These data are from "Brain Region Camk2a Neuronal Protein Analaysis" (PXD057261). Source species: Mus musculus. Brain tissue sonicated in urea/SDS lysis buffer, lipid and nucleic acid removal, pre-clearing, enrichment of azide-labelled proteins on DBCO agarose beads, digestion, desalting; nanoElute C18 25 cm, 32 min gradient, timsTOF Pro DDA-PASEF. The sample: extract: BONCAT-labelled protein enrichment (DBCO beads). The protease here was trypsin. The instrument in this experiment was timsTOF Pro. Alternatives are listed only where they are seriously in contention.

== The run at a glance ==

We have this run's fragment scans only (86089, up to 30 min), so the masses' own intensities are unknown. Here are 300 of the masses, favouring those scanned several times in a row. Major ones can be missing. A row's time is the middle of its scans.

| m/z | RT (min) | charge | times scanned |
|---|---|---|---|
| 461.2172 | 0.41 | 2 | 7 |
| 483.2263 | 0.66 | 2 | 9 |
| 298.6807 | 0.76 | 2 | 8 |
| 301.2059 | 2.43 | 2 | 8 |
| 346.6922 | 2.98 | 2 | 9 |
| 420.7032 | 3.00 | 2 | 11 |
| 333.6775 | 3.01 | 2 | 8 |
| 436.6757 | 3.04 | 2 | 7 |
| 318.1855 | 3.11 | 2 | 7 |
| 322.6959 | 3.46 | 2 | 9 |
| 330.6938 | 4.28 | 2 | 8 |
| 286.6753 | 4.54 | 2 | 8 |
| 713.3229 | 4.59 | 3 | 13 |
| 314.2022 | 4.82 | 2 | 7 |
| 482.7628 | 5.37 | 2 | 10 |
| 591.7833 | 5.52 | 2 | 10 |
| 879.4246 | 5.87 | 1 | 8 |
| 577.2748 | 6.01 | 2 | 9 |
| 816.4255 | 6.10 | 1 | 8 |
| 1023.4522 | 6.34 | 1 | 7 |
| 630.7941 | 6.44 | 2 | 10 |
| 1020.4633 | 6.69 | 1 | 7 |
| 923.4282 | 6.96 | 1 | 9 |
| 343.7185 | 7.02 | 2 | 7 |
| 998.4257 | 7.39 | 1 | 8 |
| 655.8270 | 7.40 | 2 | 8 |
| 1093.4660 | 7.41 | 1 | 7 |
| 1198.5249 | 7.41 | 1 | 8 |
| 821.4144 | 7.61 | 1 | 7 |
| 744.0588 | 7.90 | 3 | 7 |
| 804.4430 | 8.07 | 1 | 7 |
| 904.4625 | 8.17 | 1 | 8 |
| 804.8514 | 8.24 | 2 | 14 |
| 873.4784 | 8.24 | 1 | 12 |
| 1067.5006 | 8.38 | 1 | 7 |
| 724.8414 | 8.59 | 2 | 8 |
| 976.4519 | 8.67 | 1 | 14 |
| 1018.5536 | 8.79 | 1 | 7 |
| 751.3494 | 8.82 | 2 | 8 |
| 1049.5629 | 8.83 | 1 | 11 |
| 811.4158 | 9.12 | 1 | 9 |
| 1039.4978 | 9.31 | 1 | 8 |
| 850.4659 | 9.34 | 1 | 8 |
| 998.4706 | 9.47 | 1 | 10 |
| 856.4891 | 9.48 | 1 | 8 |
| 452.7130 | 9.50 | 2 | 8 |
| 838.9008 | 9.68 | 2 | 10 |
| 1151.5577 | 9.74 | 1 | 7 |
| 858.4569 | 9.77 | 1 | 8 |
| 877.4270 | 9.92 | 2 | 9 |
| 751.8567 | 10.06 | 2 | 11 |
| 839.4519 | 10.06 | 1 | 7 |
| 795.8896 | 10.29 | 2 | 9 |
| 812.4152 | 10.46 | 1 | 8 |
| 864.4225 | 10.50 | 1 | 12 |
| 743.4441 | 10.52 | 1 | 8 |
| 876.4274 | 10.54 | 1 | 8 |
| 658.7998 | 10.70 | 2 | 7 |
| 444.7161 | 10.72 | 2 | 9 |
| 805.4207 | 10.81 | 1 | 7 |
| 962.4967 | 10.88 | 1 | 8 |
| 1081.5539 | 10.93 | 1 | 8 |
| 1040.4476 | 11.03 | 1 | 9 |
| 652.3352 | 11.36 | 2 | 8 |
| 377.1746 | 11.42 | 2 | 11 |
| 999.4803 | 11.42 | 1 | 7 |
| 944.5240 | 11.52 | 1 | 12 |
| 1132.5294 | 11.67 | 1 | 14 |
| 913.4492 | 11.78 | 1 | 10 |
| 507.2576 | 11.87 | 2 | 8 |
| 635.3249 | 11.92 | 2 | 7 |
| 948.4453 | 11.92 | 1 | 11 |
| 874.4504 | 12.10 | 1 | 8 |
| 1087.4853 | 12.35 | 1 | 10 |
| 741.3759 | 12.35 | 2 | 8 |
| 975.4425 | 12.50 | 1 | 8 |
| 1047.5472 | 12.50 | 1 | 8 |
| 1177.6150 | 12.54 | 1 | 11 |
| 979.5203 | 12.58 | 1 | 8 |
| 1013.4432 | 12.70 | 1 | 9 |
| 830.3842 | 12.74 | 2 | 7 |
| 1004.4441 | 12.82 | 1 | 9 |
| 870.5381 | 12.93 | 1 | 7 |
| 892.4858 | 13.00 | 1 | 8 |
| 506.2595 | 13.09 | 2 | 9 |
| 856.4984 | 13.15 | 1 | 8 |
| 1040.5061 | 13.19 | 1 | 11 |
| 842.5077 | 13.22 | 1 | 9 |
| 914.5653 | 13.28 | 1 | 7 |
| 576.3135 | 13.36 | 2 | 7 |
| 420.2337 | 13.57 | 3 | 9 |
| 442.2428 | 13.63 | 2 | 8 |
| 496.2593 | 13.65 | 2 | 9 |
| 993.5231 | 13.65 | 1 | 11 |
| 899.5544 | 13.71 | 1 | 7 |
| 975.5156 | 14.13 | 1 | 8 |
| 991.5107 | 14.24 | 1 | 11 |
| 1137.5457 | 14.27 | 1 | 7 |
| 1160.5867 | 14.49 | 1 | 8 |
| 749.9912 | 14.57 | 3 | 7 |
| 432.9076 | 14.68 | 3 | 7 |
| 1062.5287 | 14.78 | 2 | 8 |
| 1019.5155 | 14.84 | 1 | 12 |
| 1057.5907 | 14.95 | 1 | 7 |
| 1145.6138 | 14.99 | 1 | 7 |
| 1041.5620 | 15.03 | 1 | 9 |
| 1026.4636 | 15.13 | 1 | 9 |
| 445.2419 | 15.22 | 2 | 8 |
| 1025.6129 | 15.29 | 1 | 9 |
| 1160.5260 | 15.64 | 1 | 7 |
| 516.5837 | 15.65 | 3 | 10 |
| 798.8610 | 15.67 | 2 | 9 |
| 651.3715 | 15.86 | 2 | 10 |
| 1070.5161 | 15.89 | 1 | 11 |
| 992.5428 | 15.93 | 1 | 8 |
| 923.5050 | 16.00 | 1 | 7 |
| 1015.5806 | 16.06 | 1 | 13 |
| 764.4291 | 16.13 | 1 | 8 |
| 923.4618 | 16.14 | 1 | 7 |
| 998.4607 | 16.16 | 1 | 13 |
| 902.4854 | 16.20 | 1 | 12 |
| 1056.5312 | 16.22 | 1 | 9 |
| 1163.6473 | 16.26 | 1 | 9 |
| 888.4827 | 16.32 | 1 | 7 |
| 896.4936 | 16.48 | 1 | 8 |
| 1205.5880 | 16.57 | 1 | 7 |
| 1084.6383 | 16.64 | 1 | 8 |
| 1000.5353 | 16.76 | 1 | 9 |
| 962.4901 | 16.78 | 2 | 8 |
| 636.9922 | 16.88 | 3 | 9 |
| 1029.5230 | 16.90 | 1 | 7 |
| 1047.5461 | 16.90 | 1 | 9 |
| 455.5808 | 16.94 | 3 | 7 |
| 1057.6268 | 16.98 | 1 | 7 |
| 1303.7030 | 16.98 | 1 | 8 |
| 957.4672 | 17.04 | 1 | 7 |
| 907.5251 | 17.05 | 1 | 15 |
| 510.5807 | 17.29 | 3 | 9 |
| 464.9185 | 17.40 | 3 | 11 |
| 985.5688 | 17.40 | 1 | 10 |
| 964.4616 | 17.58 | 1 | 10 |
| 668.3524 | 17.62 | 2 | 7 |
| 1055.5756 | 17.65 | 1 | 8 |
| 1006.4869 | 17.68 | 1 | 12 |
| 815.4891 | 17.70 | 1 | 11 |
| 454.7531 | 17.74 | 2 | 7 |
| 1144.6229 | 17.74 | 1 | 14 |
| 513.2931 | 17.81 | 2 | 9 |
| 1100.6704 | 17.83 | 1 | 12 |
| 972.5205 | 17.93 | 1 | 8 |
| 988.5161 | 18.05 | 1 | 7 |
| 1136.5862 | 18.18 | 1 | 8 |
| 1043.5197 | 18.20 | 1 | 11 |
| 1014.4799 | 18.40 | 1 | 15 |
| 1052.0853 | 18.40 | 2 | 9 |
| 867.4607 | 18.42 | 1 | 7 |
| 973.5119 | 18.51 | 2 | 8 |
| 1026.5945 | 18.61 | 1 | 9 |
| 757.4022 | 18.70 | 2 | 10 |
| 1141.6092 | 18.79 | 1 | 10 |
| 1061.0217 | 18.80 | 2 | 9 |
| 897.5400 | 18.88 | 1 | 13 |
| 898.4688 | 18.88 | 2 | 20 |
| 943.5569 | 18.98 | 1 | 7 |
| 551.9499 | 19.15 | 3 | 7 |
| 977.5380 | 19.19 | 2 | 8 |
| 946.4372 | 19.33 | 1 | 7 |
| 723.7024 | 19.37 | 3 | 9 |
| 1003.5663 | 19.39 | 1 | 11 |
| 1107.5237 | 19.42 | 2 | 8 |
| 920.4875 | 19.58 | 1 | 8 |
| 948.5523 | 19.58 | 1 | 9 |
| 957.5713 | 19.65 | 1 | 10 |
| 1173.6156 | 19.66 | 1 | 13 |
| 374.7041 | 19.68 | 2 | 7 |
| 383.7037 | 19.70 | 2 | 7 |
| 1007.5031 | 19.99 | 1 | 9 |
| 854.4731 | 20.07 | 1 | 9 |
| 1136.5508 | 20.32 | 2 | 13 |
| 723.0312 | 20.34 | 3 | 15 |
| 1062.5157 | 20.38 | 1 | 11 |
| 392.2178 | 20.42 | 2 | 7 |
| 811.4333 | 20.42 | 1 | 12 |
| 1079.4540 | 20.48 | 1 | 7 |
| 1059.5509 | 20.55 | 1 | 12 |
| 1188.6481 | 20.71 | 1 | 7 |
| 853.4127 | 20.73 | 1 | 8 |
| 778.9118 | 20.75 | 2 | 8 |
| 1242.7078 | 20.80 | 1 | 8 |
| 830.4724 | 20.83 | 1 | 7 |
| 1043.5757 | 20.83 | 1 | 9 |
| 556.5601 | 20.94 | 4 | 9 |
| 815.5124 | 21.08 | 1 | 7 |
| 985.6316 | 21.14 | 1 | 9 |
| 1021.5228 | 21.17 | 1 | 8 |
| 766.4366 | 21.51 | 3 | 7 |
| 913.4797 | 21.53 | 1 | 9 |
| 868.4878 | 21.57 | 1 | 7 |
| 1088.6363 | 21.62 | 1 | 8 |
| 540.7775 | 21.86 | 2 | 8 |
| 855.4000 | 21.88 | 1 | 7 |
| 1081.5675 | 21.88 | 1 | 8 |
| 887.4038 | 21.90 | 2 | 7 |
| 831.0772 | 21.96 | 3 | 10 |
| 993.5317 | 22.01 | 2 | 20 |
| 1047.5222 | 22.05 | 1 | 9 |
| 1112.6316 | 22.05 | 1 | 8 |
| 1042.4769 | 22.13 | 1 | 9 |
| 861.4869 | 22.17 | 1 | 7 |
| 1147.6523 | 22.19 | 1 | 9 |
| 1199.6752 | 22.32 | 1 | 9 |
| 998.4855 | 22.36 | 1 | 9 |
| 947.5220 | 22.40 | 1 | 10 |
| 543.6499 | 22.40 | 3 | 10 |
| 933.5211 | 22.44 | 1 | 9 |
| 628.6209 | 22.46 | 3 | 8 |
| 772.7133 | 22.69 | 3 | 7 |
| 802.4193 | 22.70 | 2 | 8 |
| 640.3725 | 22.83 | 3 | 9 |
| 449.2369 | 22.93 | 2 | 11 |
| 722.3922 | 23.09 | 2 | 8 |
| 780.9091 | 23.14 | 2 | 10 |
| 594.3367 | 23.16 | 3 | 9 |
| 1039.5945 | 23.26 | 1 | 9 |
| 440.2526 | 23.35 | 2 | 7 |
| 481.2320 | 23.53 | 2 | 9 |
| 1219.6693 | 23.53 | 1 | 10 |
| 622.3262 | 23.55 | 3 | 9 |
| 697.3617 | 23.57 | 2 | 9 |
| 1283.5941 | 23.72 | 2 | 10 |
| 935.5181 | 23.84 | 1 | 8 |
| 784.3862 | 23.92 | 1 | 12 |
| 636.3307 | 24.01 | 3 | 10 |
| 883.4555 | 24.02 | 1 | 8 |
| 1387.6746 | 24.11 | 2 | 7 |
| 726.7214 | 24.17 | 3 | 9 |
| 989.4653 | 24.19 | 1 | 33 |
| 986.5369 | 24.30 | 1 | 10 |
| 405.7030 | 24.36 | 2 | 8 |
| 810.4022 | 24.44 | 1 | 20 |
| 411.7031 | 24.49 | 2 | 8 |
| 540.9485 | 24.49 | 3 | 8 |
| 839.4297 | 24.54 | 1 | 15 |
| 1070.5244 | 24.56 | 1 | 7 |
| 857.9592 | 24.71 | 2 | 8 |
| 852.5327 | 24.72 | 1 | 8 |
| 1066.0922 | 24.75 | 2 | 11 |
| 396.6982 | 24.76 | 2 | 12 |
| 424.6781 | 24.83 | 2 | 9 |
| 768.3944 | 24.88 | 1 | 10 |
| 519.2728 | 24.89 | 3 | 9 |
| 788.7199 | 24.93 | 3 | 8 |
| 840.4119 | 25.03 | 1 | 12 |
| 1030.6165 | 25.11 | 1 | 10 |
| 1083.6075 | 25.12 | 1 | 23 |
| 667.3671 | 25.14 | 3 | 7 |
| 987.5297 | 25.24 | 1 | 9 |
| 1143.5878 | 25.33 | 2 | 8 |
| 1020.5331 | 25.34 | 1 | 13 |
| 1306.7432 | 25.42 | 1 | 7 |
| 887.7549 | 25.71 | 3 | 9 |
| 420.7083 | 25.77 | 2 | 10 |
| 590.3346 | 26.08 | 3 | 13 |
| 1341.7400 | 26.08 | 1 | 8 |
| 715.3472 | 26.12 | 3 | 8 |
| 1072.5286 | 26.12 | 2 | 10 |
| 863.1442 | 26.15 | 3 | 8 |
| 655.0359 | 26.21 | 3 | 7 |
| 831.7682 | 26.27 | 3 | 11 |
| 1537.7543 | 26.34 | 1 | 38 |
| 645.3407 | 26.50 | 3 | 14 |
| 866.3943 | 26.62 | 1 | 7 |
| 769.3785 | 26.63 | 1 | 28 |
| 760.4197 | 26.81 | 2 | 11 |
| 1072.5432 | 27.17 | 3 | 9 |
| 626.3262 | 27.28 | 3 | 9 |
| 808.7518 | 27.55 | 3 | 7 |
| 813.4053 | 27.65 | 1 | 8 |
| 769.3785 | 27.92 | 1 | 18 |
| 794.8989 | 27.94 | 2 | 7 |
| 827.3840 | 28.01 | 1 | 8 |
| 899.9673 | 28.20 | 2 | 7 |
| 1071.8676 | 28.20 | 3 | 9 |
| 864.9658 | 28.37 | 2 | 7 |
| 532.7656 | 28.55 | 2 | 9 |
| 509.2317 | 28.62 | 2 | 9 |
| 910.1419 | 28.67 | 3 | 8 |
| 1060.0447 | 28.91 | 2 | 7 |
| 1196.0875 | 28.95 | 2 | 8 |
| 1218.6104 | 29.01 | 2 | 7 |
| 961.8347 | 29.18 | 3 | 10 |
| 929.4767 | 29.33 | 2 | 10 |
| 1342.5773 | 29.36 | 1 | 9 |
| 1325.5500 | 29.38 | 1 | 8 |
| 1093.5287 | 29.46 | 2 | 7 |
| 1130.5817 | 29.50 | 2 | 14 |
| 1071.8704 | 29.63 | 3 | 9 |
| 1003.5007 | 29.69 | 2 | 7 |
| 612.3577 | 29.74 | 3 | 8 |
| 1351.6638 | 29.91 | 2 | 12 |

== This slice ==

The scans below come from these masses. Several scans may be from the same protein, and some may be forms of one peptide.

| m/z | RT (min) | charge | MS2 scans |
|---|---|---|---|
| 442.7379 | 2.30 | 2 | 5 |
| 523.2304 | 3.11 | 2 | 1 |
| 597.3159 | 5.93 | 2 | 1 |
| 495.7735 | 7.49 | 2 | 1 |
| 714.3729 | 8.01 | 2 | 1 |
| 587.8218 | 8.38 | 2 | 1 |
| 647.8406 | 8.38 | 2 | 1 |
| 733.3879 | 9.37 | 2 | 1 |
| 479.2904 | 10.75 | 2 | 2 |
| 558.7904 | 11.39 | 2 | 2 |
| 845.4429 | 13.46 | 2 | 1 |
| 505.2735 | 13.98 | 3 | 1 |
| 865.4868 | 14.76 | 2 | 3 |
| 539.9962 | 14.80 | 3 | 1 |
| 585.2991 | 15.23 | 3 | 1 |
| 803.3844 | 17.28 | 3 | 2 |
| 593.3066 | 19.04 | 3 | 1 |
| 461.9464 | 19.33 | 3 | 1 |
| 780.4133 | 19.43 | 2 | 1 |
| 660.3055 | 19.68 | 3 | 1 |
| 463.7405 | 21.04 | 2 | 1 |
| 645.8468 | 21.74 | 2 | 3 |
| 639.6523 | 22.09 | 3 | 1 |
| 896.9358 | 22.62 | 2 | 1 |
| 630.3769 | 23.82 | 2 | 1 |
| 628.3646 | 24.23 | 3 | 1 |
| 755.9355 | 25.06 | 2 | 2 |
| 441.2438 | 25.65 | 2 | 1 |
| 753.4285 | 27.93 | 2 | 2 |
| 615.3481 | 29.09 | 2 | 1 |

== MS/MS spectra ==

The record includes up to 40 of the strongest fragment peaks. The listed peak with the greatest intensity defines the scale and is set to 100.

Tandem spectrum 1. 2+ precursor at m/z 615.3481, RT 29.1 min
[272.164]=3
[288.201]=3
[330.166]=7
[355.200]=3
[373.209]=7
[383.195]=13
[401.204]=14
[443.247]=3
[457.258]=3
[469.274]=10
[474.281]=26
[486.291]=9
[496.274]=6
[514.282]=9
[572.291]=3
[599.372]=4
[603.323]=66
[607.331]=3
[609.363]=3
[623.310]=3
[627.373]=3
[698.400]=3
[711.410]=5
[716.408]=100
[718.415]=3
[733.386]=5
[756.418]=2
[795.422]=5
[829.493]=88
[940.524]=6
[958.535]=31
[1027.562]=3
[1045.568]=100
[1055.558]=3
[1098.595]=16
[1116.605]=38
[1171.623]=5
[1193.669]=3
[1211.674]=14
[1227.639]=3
Candidates, best first:
1. LASELLEWIR	near certain, 99%
Marked peaks: 272.164 b3; 288.201 y2; 330.166 internal SEL; 373.209 a4; 383.195 b4-H2O; 401.204 b4; 443.247 internal SELL; 457.258 y3-NH3; 474.281 y3; 486.291 a5; 496.274 b5-H2O; 514.282 b5; 599.372 a6; 603.323 y4; 609.363 b6-H2O; 627.373 b6; 698.400 y5-H2O; 716.408 y5; 756.418 b7; 829.493 y6; 940.524 y7-H2O; 958.535 y7; 1027.562 y8-H2O; 1045.568 y8; 1055.558 b9; 1098.595 y9-H2O; 1116.605 y9

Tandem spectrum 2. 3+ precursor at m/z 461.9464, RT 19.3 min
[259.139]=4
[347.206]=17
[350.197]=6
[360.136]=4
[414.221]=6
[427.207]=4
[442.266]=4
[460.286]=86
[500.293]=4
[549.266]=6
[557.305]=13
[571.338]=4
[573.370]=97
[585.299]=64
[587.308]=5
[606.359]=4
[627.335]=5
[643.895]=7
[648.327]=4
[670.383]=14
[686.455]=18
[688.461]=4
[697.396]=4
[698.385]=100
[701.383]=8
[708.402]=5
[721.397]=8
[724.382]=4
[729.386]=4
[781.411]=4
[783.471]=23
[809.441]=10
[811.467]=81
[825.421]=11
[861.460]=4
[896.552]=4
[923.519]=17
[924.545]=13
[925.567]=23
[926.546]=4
Candidates, best first:
1. PTRTEIIILATR	near certain, 99%
Marked peaks: 259.139 y2-NH3; 347.206 y3; 460.286 y4; 557.305 a5; 573.370 y5; 585.299 b5; 643.895 y11++; 686.455 y6; 698.385 b6; 783.471 a7; 811.467 b7; 896.552 a8; 924.545 b8

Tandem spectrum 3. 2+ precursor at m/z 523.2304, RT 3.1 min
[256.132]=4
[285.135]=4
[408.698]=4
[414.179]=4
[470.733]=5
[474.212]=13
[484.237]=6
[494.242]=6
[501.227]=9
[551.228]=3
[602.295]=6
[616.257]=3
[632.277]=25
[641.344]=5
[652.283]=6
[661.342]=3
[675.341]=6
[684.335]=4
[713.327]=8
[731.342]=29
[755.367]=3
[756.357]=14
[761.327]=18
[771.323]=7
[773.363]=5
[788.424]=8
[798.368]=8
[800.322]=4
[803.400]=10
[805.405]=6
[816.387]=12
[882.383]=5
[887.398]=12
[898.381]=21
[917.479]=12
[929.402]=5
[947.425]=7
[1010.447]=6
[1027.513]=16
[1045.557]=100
Candidates, best first:
1. FHEHC(cam)STK	near certain, 98%
Marked peaks: 285.135 b2; 414.179 b3; 551.228 b4; 632.277 y5; 761.327 y6; 898.381 y7

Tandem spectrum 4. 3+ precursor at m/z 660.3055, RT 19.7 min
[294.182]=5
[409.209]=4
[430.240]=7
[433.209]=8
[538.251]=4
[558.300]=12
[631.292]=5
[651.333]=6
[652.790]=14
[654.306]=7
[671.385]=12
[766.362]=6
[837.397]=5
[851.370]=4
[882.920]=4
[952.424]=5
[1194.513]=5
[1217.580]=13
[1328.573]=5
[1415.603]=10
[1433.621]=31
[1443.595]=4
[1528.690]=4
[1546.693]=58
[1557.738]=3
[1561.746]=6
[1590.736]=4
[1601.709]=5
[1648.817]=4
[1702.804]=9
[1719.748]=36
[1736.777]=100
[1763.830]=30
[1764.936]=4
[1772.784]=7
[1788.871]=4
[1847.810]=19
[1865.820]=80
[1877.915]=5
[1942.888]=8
Candidates, best first:
1. FREEQELDQELEEER	toss-up, 40%
Marked peaks: 433.209 y3; 652.790 b10++; 654.306 precursor-H2O+++; 1528.690 b12-H2O; 1546.693 b12

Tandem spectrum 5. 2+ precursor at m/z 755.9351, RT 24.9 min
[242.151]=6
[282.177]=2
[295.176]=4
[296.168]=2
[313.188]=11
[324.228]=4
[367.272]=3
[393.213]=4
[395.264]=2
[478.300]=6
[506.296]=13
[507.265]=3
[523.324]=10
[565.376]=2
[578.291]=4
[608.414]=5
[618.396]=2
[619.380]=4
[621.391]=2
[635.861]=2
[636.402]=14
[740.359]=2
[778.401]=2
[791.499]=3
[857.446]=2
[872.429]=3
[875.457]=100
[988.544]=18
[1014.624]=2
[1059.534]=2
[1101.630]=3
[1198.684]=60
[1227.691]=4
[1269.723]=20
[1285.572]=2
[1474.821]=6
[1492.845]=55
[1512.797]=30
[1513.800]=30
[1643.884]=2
Candidates, best first:
1. QLAPLLPSLASSASR	near certain, 99%
Marked peaks: 242.151 b2; 295.176 b3-H2O; 313.188 b3; 324.228 internal PLL; 393.213 b4-NH3; 395.264 internal LAPL; 506.296 b5-NH3; 523.324 b5; 578.291 y6; 618.396 b6-H2O; 619.380 b6-NH3; 778.401 y8; 857.446 y9-H2O; 875.457 y9; 988.544 y10; 1101.630 y11; 1198.684 y12; 1269.723 y13

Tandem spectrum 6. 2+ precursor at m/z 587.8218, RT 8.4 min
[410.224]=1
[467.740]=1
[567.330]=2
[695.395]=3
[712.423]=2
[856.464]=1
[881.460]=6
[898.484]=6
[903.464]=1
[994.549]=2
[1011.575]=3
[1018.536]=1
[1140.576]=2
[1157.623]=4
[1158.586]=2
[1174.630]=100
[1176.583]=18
Candidates, best first:
1. YLGEQGVRPR	very likely, 90%
Marked peaks: 567.330 y5-NH3; 695.395 y6-NH3; 712.423 y6; 881.460 y8-NH3; 898.484 y8; 903.464 b8; 994.549 y9-NH3; 1011.575 y9; 1174.630 precursor

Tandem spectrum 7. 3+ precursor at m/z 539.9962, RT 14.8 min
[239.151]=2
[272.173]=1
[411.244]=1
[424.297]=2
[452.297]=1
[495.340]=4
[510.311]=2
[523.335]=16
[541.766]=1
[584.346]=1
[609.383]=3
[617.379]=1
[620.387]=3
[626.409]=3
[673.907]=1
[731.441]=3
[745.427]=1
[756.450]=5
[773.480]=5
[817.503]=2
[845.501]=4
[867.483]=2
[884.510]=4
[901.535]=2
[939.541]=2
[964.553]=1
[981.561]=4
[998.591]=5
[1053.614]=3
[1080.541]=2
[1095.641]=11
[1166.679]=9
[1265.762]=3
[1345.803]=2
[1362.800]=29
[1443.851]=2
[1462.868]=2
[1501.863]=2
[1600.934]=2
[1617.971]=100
Candidates, best first:
1. VRPVAPPQFVVRPR	near certain, 99%
Marked peaks: 239.151 b2-NH3; 272.173 y2; 411.244 y3-NH3; 452.297 b4; 495.340 a5; 510.311 y4-NH3; 523.335 b5; 609.383 y5-NH3; 620.387 b6; 626.409 y5; 673.907 b12++; 756.450 y6-NH3; 773.480 y6; 817.503 a8; 845.501 b8; 884.510 y7-NH3; 901.535 y7; 981.561 y8-NH3; 998.591 y8; 1095.641 y9; 1166.679 y10; 1362.800 y12; 1443.851 b13; 1501.863 y13-NH3; 1617.971 precursor

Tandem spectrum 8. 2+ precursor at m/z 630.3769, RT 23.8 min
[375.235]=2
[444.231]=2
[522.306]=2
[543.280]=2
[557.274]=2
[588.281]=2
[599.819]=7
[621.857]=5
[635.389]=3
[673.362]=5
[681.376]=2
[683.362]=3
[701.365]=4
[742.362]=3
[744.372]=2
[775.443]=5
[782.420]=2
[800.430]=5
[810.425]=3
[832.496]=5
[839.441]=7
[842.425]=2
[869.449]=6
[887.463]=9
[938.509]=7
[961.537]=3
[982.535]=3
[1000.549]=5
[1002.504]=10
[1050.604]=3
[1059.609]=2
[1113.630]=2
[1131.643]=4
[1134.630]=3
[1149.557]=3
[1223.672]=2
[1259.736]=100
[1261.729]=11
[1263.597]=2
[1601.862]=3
Candidates, best first:
1. KGLEC(cam)LVSILK	near certain, 99%
Marked peaks: 444.231 b8++; 588.281 b5; 621.857 precursor-NH3++; 701.365 b6; 782.420 b7-H2O; 800.430 b7; 832.496 y7; 869.449 b8-H2O; 887.463 b8; 961.537 y8; 982.535 b9-H2O; 1000.549 b9; 1113.630 b10; 1131.643 y10; 1259.736 precursor

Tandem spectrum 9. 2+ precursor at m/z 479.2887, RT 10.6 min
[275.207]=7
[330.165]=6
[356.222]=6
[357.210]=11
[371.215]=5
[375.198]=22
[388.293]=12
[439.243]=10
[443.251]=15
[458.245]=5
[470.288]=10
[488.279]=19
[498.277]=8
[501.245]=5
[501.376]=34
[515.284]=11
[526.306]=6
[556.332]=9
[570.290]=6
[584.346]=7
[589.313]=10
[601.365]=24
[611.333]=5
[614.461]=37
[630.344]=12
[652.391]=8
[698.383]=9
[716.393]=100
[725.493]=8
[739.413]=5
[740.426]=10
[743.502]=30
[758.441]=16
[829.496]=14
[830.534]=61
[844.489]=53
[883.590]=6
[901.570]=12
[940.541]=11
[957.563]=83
Candidates, best first:
1. IKDLLGNGK	near certain, 99%
Marked peaks: 357.210 b3; 375.198 y4; 470.288 b4; 488.279 y5; 584.346 y6-NH3; 601.365 y6; 698.383 y7-H2O; 716.393 y7; 844.489 y8
Another precursor seems to contribute: GASEIILKK, 2+, precursor 479.80. Ions: 275.207 y2; 388.293 y3; 501.376 y4; 614.461 y5; 743.502 y6; 830.534 y7; 901.570 y8

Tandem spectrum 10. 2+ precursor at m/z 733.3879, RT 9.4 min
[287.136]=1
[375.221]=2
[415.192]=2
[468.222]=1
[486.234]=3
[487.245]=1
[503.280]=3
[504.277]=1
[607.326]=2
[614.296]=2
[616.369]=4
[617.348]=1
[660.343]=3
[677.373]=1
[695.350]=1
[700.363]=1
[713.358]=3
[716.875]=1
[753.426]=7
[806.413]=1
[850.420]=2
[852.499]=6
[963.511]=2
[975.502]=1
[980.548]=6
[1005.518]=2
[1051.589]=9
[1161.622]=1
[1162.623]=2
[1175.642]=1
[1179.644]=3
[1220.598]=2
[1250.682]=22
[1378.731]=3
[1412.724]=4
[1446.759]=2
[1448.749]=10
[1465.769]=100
Candidates, best first:
1. SQAQAQVHLQEVK	near certain, 99%
Marked peaks: 287.136 b3; 375.221 y3; 415.192 b4; 468.222 b5-H2O; 486.234 b5; 503.280 y4; 614.296 b6; 616.369 y5; 660.343 b12++; 695.350 b7-H2O; 713.358 b7; 753.426 y6; 850.420 b8; 852.499 y7; 963.511 b9; 980.548 y8; 1051.589 y9; 1161.622 y10-H2O; 1162.623 y10-NH3; 1179.644 y10; 1220.598 b11; 1250.682 y11; 1378.731 y12; 1465.769 precursor

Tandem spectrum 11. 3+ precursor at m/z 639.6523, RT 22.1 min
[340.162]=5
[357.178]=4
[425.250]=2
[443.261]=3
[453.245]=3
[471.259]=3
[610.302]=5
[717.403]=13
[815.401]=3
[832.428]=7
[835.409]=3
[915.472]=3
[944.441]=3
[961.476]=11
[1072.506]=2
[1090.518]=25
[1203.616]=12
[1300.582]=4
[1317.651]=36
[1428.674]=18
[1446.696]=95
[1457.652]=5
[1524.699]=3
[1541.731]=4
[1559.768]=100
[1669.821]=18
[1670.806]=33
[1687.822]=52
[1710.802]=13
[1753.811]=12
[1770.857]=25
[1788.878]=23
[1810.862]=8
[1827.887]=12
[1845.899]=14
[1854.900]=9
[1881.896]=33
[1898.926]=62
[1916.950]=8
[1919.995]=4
Candidates, best first:
1. AGTQIENIEEDFRN(-nh3)GLK	likely, 70%
Marked peaks: 340.162 b4-H2O; 357.178 internal IEN; 443.261 a5; 453.245 b5-H2O; 471.259 b5; 717.403 y6; 815.401 y7-NH3; 832.428 y7; 835.409 y14-H2O++; 944.441 y8-NH3; 961.476 y8; 1072.506 y9-H2O; 1090.518 y9; 1203.616 y10; 1317.651 y11; 1428.674 y12-H2O; 1446.696 y12; 1541.731 y13-H2O; 1559.768 y13; 1669.821 y14-H2O; 1670.806 y14-NH3; 1687.822 y14; 1753.811 b16-NH3; 1770.857 b16; 1788.878 y15; 1827.887 y16-H2O; 1845.899 y16; 1916.950 precursor

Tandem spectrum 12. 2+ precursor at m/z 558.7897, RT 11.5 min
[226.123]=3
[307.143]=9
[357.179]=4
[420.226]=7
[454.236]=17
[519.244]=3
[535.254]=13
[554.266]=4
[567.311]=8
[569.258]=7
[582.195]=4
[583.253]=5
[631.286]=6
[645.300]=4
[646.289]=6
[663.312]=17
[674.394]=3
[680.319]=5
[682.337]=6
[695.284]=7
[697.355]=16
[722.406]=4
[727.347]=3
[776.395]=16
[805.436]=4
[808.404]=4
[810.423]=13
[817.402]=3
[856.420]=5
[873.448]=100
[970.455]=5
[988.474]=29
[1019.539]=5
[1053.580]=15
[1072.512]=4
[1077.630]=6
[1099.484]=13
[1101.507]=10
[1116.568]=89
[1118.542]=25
Candidates, best first:
1. KDPLQDIC(cam)K	near certain, 99%
Marked peaks: 307.143 y2; 357.179 internal LQD; 420.226 y3; 535.254 y4; 567.311 internal PLQDI; 645.300 y5-H2O; 646.289 y5-NH3; 663.312 y5; 680.319 b6-NH3; 697.355 b6; 727.347 internal PLQDIC(cam); 776.395 y6; 856.420 y7-NH3; 873.448 y7; 970.455 b8; 988.474 y8; 1116.568 precursor

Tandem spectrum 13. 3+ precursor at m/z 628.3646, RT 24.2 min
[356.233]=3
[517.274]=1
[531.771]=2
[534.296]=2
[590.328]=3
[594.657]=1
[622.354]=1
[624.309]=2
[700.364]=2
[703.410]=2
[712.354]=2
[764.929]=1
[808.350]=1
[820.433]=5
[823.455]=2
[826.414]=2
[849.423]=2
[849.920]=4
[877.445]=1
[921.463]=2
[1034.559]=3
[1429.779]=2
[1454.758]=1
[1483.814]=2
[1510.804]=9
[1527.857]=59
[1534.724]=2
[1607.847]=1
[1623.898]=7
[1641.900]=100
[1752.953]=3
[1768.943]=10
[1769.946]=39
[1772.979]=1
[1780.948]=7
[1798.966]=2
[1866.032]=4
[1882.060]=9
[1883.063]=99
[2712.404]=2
Candidates, best first:
1. IKNPTRVEEIIC(cam)GLIK	very likely, 90%
Marked peaks: 356.233 b3; 534.296 b9++; 590.328 y5; 622.354 precursor-H2O+++; 703.410 y6; 1510.804 b13; 1527.857 y13; 1623.898 b14; 1641.900 y14; 1752.953 y15-NH3

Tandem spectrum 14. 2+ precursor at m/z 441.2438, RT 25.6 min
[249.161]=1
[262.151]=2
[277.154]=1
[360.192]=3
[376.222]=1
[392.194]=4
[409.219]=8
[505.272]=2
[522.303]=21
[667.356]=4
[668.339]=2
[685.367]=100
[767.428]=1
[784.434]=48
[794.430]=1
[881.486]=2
Candidates, best first:
1. PVYLFSR	very likely, 90%
Marked peaks: 249.161 internal YL-CO; 262.151 y2; 277.154 internal YL; 360.192 b3; 376.222 internal VYL; 392.194 y3-NH3; 409.219 y3; 505.272 y4-NH3; 522.303 y4; 667.356 y5-H2O; 668.339 y5-NH3; 685.367 y5; 784.434 y6; 881.486 precursor

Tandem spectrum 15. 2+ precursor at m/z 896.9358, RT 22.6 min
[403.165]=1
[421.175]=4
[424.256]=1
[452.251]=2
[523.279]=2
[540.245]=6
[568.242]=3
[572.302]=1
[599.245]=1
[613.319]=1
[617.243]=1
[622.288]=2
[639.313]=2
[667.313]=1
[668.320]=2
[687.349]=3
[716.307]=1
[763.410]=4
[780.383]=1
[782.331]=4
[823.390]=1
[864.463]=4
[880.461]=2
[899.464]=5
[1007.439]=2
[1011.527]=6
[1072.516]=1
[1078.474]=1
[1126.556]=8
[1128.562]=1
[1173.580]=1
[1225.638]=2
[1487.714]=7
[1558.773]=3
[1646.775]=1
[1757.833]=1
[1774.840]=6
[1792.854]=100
Candidates, best first:
1. FSADFVDFTSQC(cam)LKK	near certain, 99%
Marked peaks: 403.165 b4-H2O; 421.175 b4; 540.245 a5; 568.242 b5; 613.319 y10++; 639.313 a6; 667.313 b6; 763.410 y6; 782.331 b7; 823.390 y14++; 864.463 y7; 1011.527 y8; 1126.556 y9; 1225.638 y10; 1487.714 y12; 1558.773 y13; 1646.775 b14; 1792.854 precursor

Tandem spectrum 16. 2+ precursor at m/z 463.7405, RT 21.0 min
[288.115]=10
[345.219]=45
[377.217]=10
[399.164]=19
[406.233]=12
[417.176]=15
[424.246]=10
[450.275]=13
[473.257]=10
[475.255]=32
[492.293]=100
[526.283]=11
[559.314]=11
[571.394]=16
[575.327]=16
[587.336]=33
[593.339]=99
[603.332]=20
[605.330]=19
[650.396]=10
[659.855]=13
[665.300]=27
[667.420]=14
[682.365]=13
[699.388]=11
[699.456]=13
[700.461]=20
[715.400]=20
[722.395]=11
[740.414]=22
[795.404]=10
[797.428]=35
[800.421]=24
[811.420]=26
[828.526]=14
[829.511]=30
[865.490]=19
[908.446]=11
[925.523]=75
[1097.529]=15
Candidates, best first:
1. EGFTFLGR	near certain, 99%
Marked peaks: 345.219 y3; 417.176 b4-H2O; 492.293 y4; 575.327 y5-H2O; 593.339 y5; 722.395 y6-H2O; 740.414 y6; 797.428 y7

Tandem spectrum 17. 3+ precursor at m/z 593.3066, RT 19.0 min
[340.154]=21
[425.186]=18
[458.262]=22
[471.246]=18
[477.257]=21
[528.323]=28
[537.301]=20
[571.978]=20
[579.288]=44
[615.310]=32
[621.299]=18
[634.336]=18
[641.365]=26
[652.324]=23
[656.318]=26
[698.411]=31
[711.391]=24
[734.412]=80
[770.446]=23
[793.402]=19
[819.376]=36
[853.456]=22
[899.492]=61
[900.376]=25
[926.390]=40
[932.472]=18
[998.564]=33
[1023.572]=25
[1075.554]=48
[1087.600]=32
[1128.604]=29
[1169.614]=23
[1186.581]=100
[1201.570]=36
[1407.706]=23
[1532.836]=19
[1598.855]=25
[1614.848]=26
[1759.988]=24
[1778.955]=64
Candidates, best first:
1. YM(ox)INLEVEELKQPR	very likely, 90%
Marked peaks: 471.246 internal LEVE; 528.323 y4; 571.978 precursor-CH4SO+++; 734.412 y12++; 770.446 y6; 793.402 b13-H2O++; 899.492 y7; 998.564 y8; 1614.848 y13

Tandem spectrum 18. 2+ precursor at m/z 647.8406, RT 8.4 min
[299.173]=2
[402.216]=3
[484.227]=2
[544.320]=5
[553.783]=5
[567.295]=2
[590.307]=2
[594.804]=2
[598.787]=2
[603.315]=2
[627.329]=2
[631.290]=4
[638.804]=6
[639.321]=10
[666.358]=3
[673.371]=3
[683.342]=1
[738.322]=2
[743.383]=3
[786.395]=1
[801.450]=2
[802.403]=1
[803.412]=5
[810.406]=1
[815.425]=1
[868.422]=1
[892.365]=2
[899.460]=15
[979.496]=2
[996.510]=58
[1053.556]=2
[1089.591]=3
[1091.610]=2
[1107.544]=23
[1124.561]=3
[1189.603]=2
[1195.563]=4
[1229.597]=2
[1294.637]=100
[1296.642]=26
Candidates, best first:
1. AVQPPEEGPSRK	near certain, 99%
Marked peaks: 299.173 b3; 544.320 y5; 553.783 y10-H2O++; 603.315 y11-H2O++; 639.321 precursor-NH3++; 673.371 y6; 802.403 y7; 899.460 y8; 979.496 y9-NH3; 996.510 y9; 1107.544 y10-NH3; 1124.561 y10

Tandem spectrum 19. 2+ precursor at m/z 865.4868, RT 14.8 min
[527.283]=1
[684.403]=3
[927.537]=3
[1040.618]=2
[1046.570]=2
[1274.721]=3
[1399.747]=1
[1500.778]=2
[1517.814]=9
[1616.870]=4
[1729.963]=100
Candidates, best first:
1. LVQDAYLSRPGQALAK	near certain, 99%
Marked peaks: 527.283 b5; 684.403 y7; 927.537 y9; 1040.618 y10; 1046.570 b9; 1274.721 y12; 1399.747 b13; 1500.778 y14-NH3; 1517.814 y14; 1616.870 y15; 1729.963 precursor

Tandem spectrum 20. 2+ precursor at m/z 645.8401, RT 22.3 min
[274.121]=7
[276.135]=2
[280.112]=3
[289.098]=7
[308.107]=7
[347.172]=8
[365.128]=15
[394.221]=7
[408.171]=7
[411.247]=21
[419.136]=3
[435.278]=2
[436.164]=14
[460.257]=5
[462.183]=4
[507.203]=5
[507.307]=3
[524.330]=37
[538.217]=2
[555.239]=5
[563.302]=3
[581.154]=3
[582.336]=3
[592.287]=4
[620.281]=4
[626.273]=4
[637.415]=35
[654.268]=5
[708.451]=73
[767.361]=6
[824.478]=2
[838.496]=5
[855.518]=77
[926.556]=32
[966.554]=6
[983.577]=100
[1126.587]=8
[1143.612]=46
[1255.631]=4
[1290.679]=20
Candidates, best first:
1. FC(cam)GAFAILHVR	near certain, 99%
Marked peaks: 276.135 internal GAF; 280.112 a2; 289.098 internal C(cam)GA; 308.107 b2; 347.172 internal GAFA; 365.128 b3; 394.221 y3-NH3; 408.171 a4; 411.247 y3; 436.164 b4; 507.307 y4-NH3; 524.330 y4; 626.273 a6; 637.415 y5; 654.268 b6; 708.451 y6; 767.361 b7; 838.496 y7-NH3; 855.518 y7; 926.556 y8; 966.554 y9-NH3; 983.577 y9; 1126.587 y10-NH3; 1143.612 y10; 1290.679 precursor

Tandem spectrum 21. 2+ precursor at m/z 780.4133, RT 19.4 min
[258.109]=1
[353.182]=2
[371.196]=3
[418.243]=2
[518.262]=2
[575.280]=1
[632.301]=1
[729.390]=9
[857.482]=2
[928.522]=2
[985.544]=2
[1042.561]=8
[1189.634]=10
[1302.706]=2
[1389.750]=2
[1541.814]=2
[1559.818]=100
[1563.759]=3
Candidates, best first:
1. (fo)-AASIFGGAKPVDTAAR	very likely, 85%
Marked peaks: 258.109 b3; 353.182 b4-H2O; 371.196 b4; 418.243 y4; 518.262 b5; 575.280 b6; 632.301 b7; 729.390 y7; 857.482 y8; 928.522 y9; 985.544 y10; 1042.561 y11; 1189.634 y12; 1302.706 y13; 1389.750 y14; 1559.818 precursor

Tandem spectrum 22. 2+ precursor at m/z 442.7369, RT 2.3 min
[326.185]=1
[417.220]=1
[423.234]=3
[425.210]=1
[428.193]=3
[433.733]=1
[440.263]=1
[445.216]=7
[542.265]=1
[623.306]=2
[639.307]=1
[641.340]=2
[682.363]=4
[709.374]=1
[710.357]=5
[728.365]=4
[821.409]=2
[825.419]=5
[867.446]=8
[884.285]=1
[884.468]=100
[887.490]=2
Candidates, best first:
1. RSSNPPAR	near certain, 99%
Marked peaks: 326.185 y3-NH3; 417.220 a4; 423.234 y4-NH3; 428.193 b4-NH3; 433.733 precursor-H2O++; 440.263 y4; 445.216 b4; 542.265 b5; 641.340 y6; 682.363 a7; 710.357 b7; 728.365 y7; 884.468 precursor

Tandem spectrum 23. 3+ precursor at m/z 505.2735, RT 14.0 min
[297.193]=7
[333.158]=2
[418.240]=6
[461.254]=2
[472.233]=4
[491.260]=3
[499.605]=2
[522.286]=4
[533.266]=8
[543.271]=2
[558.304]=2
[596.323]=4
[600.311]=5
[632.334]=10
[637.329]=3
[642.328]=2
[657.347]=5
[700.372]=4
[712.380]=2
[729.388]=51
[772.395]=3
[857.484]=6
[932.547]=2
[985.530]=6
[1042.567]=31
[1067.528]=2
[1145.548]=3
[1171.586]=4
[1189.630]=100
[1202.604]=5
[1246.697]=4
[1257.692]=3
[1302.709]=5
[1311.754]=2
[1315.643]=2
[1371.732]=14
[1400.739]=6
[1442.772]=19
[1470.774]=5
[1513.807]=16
Against scan 21, this peptide measures about 46.01 Da lighter. The peaks in common include that scan's y4, y7, y8, y10, y11, y12 and y13.
Candidates, best first:
1. AAS(-h2o)IFGGAKPVDTAAR	very likely, 85%
Marked peaks: 297.193 internal AKP; 333.158 internal FGGA; 418.240 y4; 499.605 precursor-NH3+++; 533.266 y5; 632.334 y6; 729.388 y7; 857.484 y8; 985.530 y10; 1042.567 y11; 1189.630 y12; 1302.709 y13; 1371.732 y14; 1442.772 y15; 1513.807 precursor

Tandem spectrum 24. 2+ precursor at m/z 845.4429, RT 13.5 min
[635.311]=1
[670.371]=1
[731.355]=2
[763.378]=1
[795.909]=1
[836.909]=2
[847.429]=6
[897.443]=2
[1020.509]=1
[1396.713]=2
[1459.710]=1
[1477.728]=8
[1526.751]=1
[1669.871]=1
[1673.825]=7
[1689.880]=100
Candidates, best first:
1. VIQLTDKEQSNWTK	very likely, 90%
Marked peaks: 635.311 y5; 670.371 b6; 763.378 y6; 795.909 y13++; 1020.509 y8; 1459.710 y12-H2O; 1477.728 y12; 1526.751 b13-NH3; 1689.880 precursor

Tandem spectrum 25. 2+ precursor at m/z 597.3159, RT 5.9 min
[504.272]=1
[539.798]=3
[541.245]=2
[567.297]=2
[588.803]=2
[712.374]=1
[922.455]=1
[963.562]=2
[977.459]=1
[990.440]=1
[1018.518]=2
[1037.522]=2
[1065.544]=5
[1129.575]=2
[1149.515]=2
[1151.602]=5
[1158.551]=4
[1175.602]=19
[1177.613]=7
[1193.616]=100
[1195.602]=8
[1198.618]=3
Candidates, best first:
1. DDRGPPQRPR	very likely, 90%
Marked peaks: 539.798 y9++; 541.245 b5; 588.803 precursor-NH3++; 922.455 b8; 963.562 y8; 1193.616 precursor

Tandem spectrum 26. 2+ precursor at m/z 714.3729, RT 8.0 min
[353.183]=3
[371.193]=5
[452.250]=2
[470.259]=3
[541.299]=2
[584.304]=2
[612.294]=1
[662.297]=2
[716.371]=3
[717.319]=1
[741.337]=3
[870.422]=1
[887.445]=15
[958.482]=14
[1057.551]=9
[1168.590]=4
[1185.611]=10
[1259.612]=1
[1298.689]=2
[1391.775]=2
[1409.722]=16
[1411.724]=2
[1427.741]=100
Candidates, best first:
1. ELQVAPKEEQEK	near certain, 99%
Marked peaks: 353.183 b3-H2O; 371.193 b3; 452.250 b4-H2O; 470.259 b4; 541.299 b5; 584.304 y10-H2O++; 612.294 internal PKEEQ; 662.297 y5; 741.337 internal PKEEQE; 870.422 y7-NH3; 887.445 y7; 958.482 y8; 1057.551 y9; 1168.590 y10-NH3; 1185.611 y10; 1298.689 y11; 1427.741 precursor

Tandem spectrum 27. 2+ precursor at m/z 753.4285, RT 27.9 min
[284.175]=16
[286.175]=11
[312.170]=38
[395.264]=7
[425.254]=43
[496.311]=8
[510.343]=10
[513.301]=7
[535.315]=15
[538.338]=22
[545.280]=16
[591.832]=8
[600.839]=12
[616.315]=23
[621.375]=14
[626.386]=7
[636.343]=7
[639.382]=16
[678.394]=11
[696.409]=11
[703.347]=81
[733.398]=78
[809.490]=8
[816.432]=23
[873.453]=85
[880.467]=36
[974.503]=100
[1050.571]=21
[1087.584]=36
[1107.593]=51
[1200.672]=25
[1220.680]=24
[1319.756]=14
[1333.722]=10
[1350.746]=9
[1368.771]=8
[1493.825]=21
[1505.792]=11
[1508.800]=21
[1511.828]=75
Candidates, best first:
1. SVVIGGLFPGIQYR	near certain, 99%
Marked peaks: 286.175 b3; 513.301 b6; 626.386 b7; 636.343 y5; 733.398 y6; 880.467 y7; 1050.571 y9; 1107.593 y10; 1220.680 y11; 1319.756 y12

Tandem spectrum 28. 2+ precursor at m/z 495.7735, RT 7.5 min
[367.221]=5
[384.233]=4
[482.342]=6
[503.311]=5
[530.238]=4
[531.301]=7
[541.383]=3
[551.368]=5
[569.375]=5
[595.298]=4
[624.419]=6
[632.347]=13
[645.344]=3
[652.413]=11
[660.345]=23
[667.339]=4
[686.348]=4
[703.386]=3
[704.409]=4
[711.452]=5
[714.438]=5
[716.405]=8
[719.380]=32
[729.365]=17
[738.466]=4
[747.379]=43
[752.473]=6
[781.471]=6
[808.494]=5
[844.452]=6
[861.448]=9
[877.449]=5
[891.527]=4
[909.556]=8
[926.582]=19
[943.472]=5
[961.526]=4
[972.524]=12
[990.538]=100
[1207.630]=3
Candidates, best first:
1. IRNFESPK	near certain, 98%
Marked peaks: 384.233 b3; 531.301 b4; 632.347 a5; 660.345 b5; 719.380 a6; 729.365 b6-H2O; 747.379 b6; 877.449 y7; 990.538 precursor

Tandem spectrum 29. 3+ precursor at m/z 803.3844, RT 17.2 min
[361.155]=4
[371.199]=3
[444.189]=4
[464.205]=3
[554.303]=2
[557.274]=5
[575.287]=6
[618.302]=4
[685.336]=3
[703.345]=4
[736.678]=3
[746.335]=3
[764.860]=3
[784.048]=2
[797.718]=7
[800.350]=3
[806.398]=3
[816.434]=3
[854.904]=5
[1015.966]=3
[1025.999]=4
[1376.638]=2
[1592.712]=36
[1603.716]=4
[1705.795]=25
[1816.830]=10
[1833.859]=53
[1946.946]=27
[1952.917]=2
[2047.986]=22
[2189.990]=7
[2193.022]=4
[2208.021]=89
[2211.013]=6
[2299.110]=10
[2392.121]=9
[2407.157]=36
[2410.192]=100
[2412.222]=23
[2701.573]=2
Candidates, best first:
1. SIC(cam)TLQITDTTGSHQFPAM(ox)QR	very likely, 90%
Marked peaks: 361.155 b3; 444.189 b4-H2O; 554.303 y5-CH4SO; 557.274 b5-H2O; 575.287 b5; 618.302 y5; 685.336 b6-H2O; 703.345 b6; 736.678 y19+++; 746.335 y13++; 816.434 b7; 1376.638 y12; 1592.712 y14; 1705.795 y15; 1816.830 y16-NH3; 1833.859 y16; 1946.946 y17; 2047.986 y18; 2189.990 y19-H2O; 2208.021 y19

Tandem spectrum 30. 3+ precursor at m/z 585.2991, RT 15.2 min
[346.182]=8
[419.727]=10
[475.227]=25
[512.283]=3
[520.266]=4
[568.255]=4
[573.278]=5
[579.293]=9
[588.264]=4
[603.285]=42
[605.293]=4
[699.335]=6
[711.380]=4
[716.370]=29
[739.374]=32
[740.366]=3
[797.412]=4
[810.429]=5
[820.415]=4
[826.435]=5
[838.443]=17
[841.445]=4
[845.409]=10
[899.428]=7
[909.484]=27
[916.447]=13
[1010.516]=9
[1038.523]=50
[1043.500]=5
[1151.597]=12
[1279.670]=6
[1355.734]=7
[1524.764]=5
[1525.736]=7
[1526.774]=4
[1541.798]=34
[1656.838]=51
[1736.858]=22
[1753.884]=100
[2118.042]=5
Candidates, best first:
1. PDADRLAVAELQENGR	near certain, 99%
Marked peaks: 346.182 y3; 419.727 b8++; 475.227 y4; 579.293 precursor-H2O+++; 603.285 y5; 699.335 y6-NH3; 711.380 a7; 716.370 y6; 739.374 b7; 820.415 b8-H2O; 838.443 b8; 845.409 y7; 899.428 y8-NH3; 909.484 b9; 916.447 y8; 1038.523 b10; 1151.597 b11; 1279.670 b12; 1355.734 y12; 1524.764 y14-NH3; 1541.798 y14; 1656.838 y15; 1753.884 precursor

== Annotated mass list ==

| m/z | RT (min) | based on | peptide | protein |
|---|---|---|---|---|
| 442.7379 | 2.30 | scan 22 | RSSNPPAR | Eif4b |
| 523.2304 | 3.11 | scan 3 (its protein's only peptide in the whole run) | FHEHC(cam)STK | Raf1 (rests on one peptide) |
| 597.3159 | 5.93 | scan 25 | DDRGPPQRPR | Eif4b |
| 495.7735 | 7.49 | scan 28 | IRNFESPK | Pgm2l1 |
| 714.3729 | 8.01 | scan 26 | ELQVAPKEEQEK | Syt5 |
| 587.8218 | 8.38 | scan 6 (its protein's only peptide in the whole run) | YLGEQGVRPR | Phospho1 (rests on one peptide) |
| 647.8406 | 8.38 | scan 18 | AVQPPEEGPSRK | Eif4b |
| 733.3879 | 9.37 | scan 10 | SQAQAQVHLQEVK | Syt5 |
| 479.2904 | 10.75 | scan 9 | IKDLLGNGK | Pgm2l1 |
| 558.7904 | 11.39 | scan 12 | KDPLQDIC(cam)K | Pgm2l1 |
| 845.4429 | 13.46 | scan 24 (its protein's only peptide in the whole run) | VIQLTDKEQSNWTK | Xrn1 (rests on one peptide) |
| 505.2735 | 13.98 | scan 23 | AAS(-h2o)IFGGAKPVDTAAR | Eif4b |
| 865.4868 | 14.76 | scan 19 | LVQDAYLSRPGQALAK | Plxna1 |
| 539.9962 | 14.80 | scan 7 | VRPVAPPQFVVRPR | Robo2 |
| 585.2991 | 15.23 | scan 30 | PDADRLAVAELQENGR | Pgm2l1 |
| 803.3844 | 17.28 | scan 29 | SIC(cam)TLQITDTTGSHQFPAM(ox)QR | Diras2 |
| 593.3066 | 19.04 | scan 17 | YM(ox)INLEVEELKQPR | Tspyl4 |
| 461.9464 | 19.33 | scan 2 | PTRTEIIILATR | Rps3 |
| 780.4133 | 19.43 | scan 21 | (fo)-AASIFGGAKPVDTAAR | Eif4b |
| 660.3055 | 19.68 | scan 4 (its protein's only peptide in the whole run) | FREEQELDQELEEER (only a guess) | Tchh, if the peptide is right (rests on one peptide) |
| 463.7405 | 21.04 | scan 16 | EGFTFLGR | Robo2 |
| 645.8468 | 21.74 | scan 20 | FC(cam)GAFAILHVR | Pgm2l1 |
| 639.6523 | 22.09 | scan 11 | AGTQIENIEEDFRN(-nh3)GLK (uncertain) | Actn2 (or a close relative), if the peptide is right |
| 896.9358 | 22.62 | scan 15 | FSADFVDFTSQC(cam)LKK | Map2k6 |
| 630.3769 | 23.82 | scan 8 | KGLEC(cam)LVSILK | Arfgef2 (or a close relative) |
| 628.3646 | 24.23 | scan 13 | IKNPTRVEEIIC(cam)GLIK | Nt5c3a |
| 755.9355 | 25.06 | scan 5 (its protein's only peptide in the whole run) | QLAPLLPSLASSASR | Hnrnpdl (rests on one peptide) |
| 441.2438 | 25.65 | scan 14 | PVYLFSR | Pgm2l1 |
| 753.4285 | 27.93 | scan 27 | SVVIGGLFPGIQYR | Robo2 |
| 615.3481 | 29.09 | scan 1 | LASELLEWIR | Actn2 (or a close relative) |

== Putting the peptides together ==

- Scans 7, 16 and 27: 3 peptides of Roundabout homolog 2 (Robo2, Q7TPD3). These scans cover residues 312-325, 458-465 and 802-815 of its 1470 residues.
- Scans 9, 12, 14, 20, 28 and 30: 6 peptides of Glucose 1,6-bisphosphate synthase (Pgm2l1, Q8CAA7). These scans cover residues 144-150, 229-237, 333-348, 418-426, 506-513 and 518-528 of its 621 residues.
- Scans 10 and 26: 2 peptides of Synaptotagmin-5 (Syt5, Q9R0N5). These scans cover residues 63-75 and 228-239 of its 386 residues.
- Scans 18, 21, 22, 23 and 25: 4 peptides of Eukaryotic translation initiation factor 4B (Eif4b, Q8BGD9). These scans cover residues 324-333, 357-372, 487-494 and 514-525 of its 611 residues.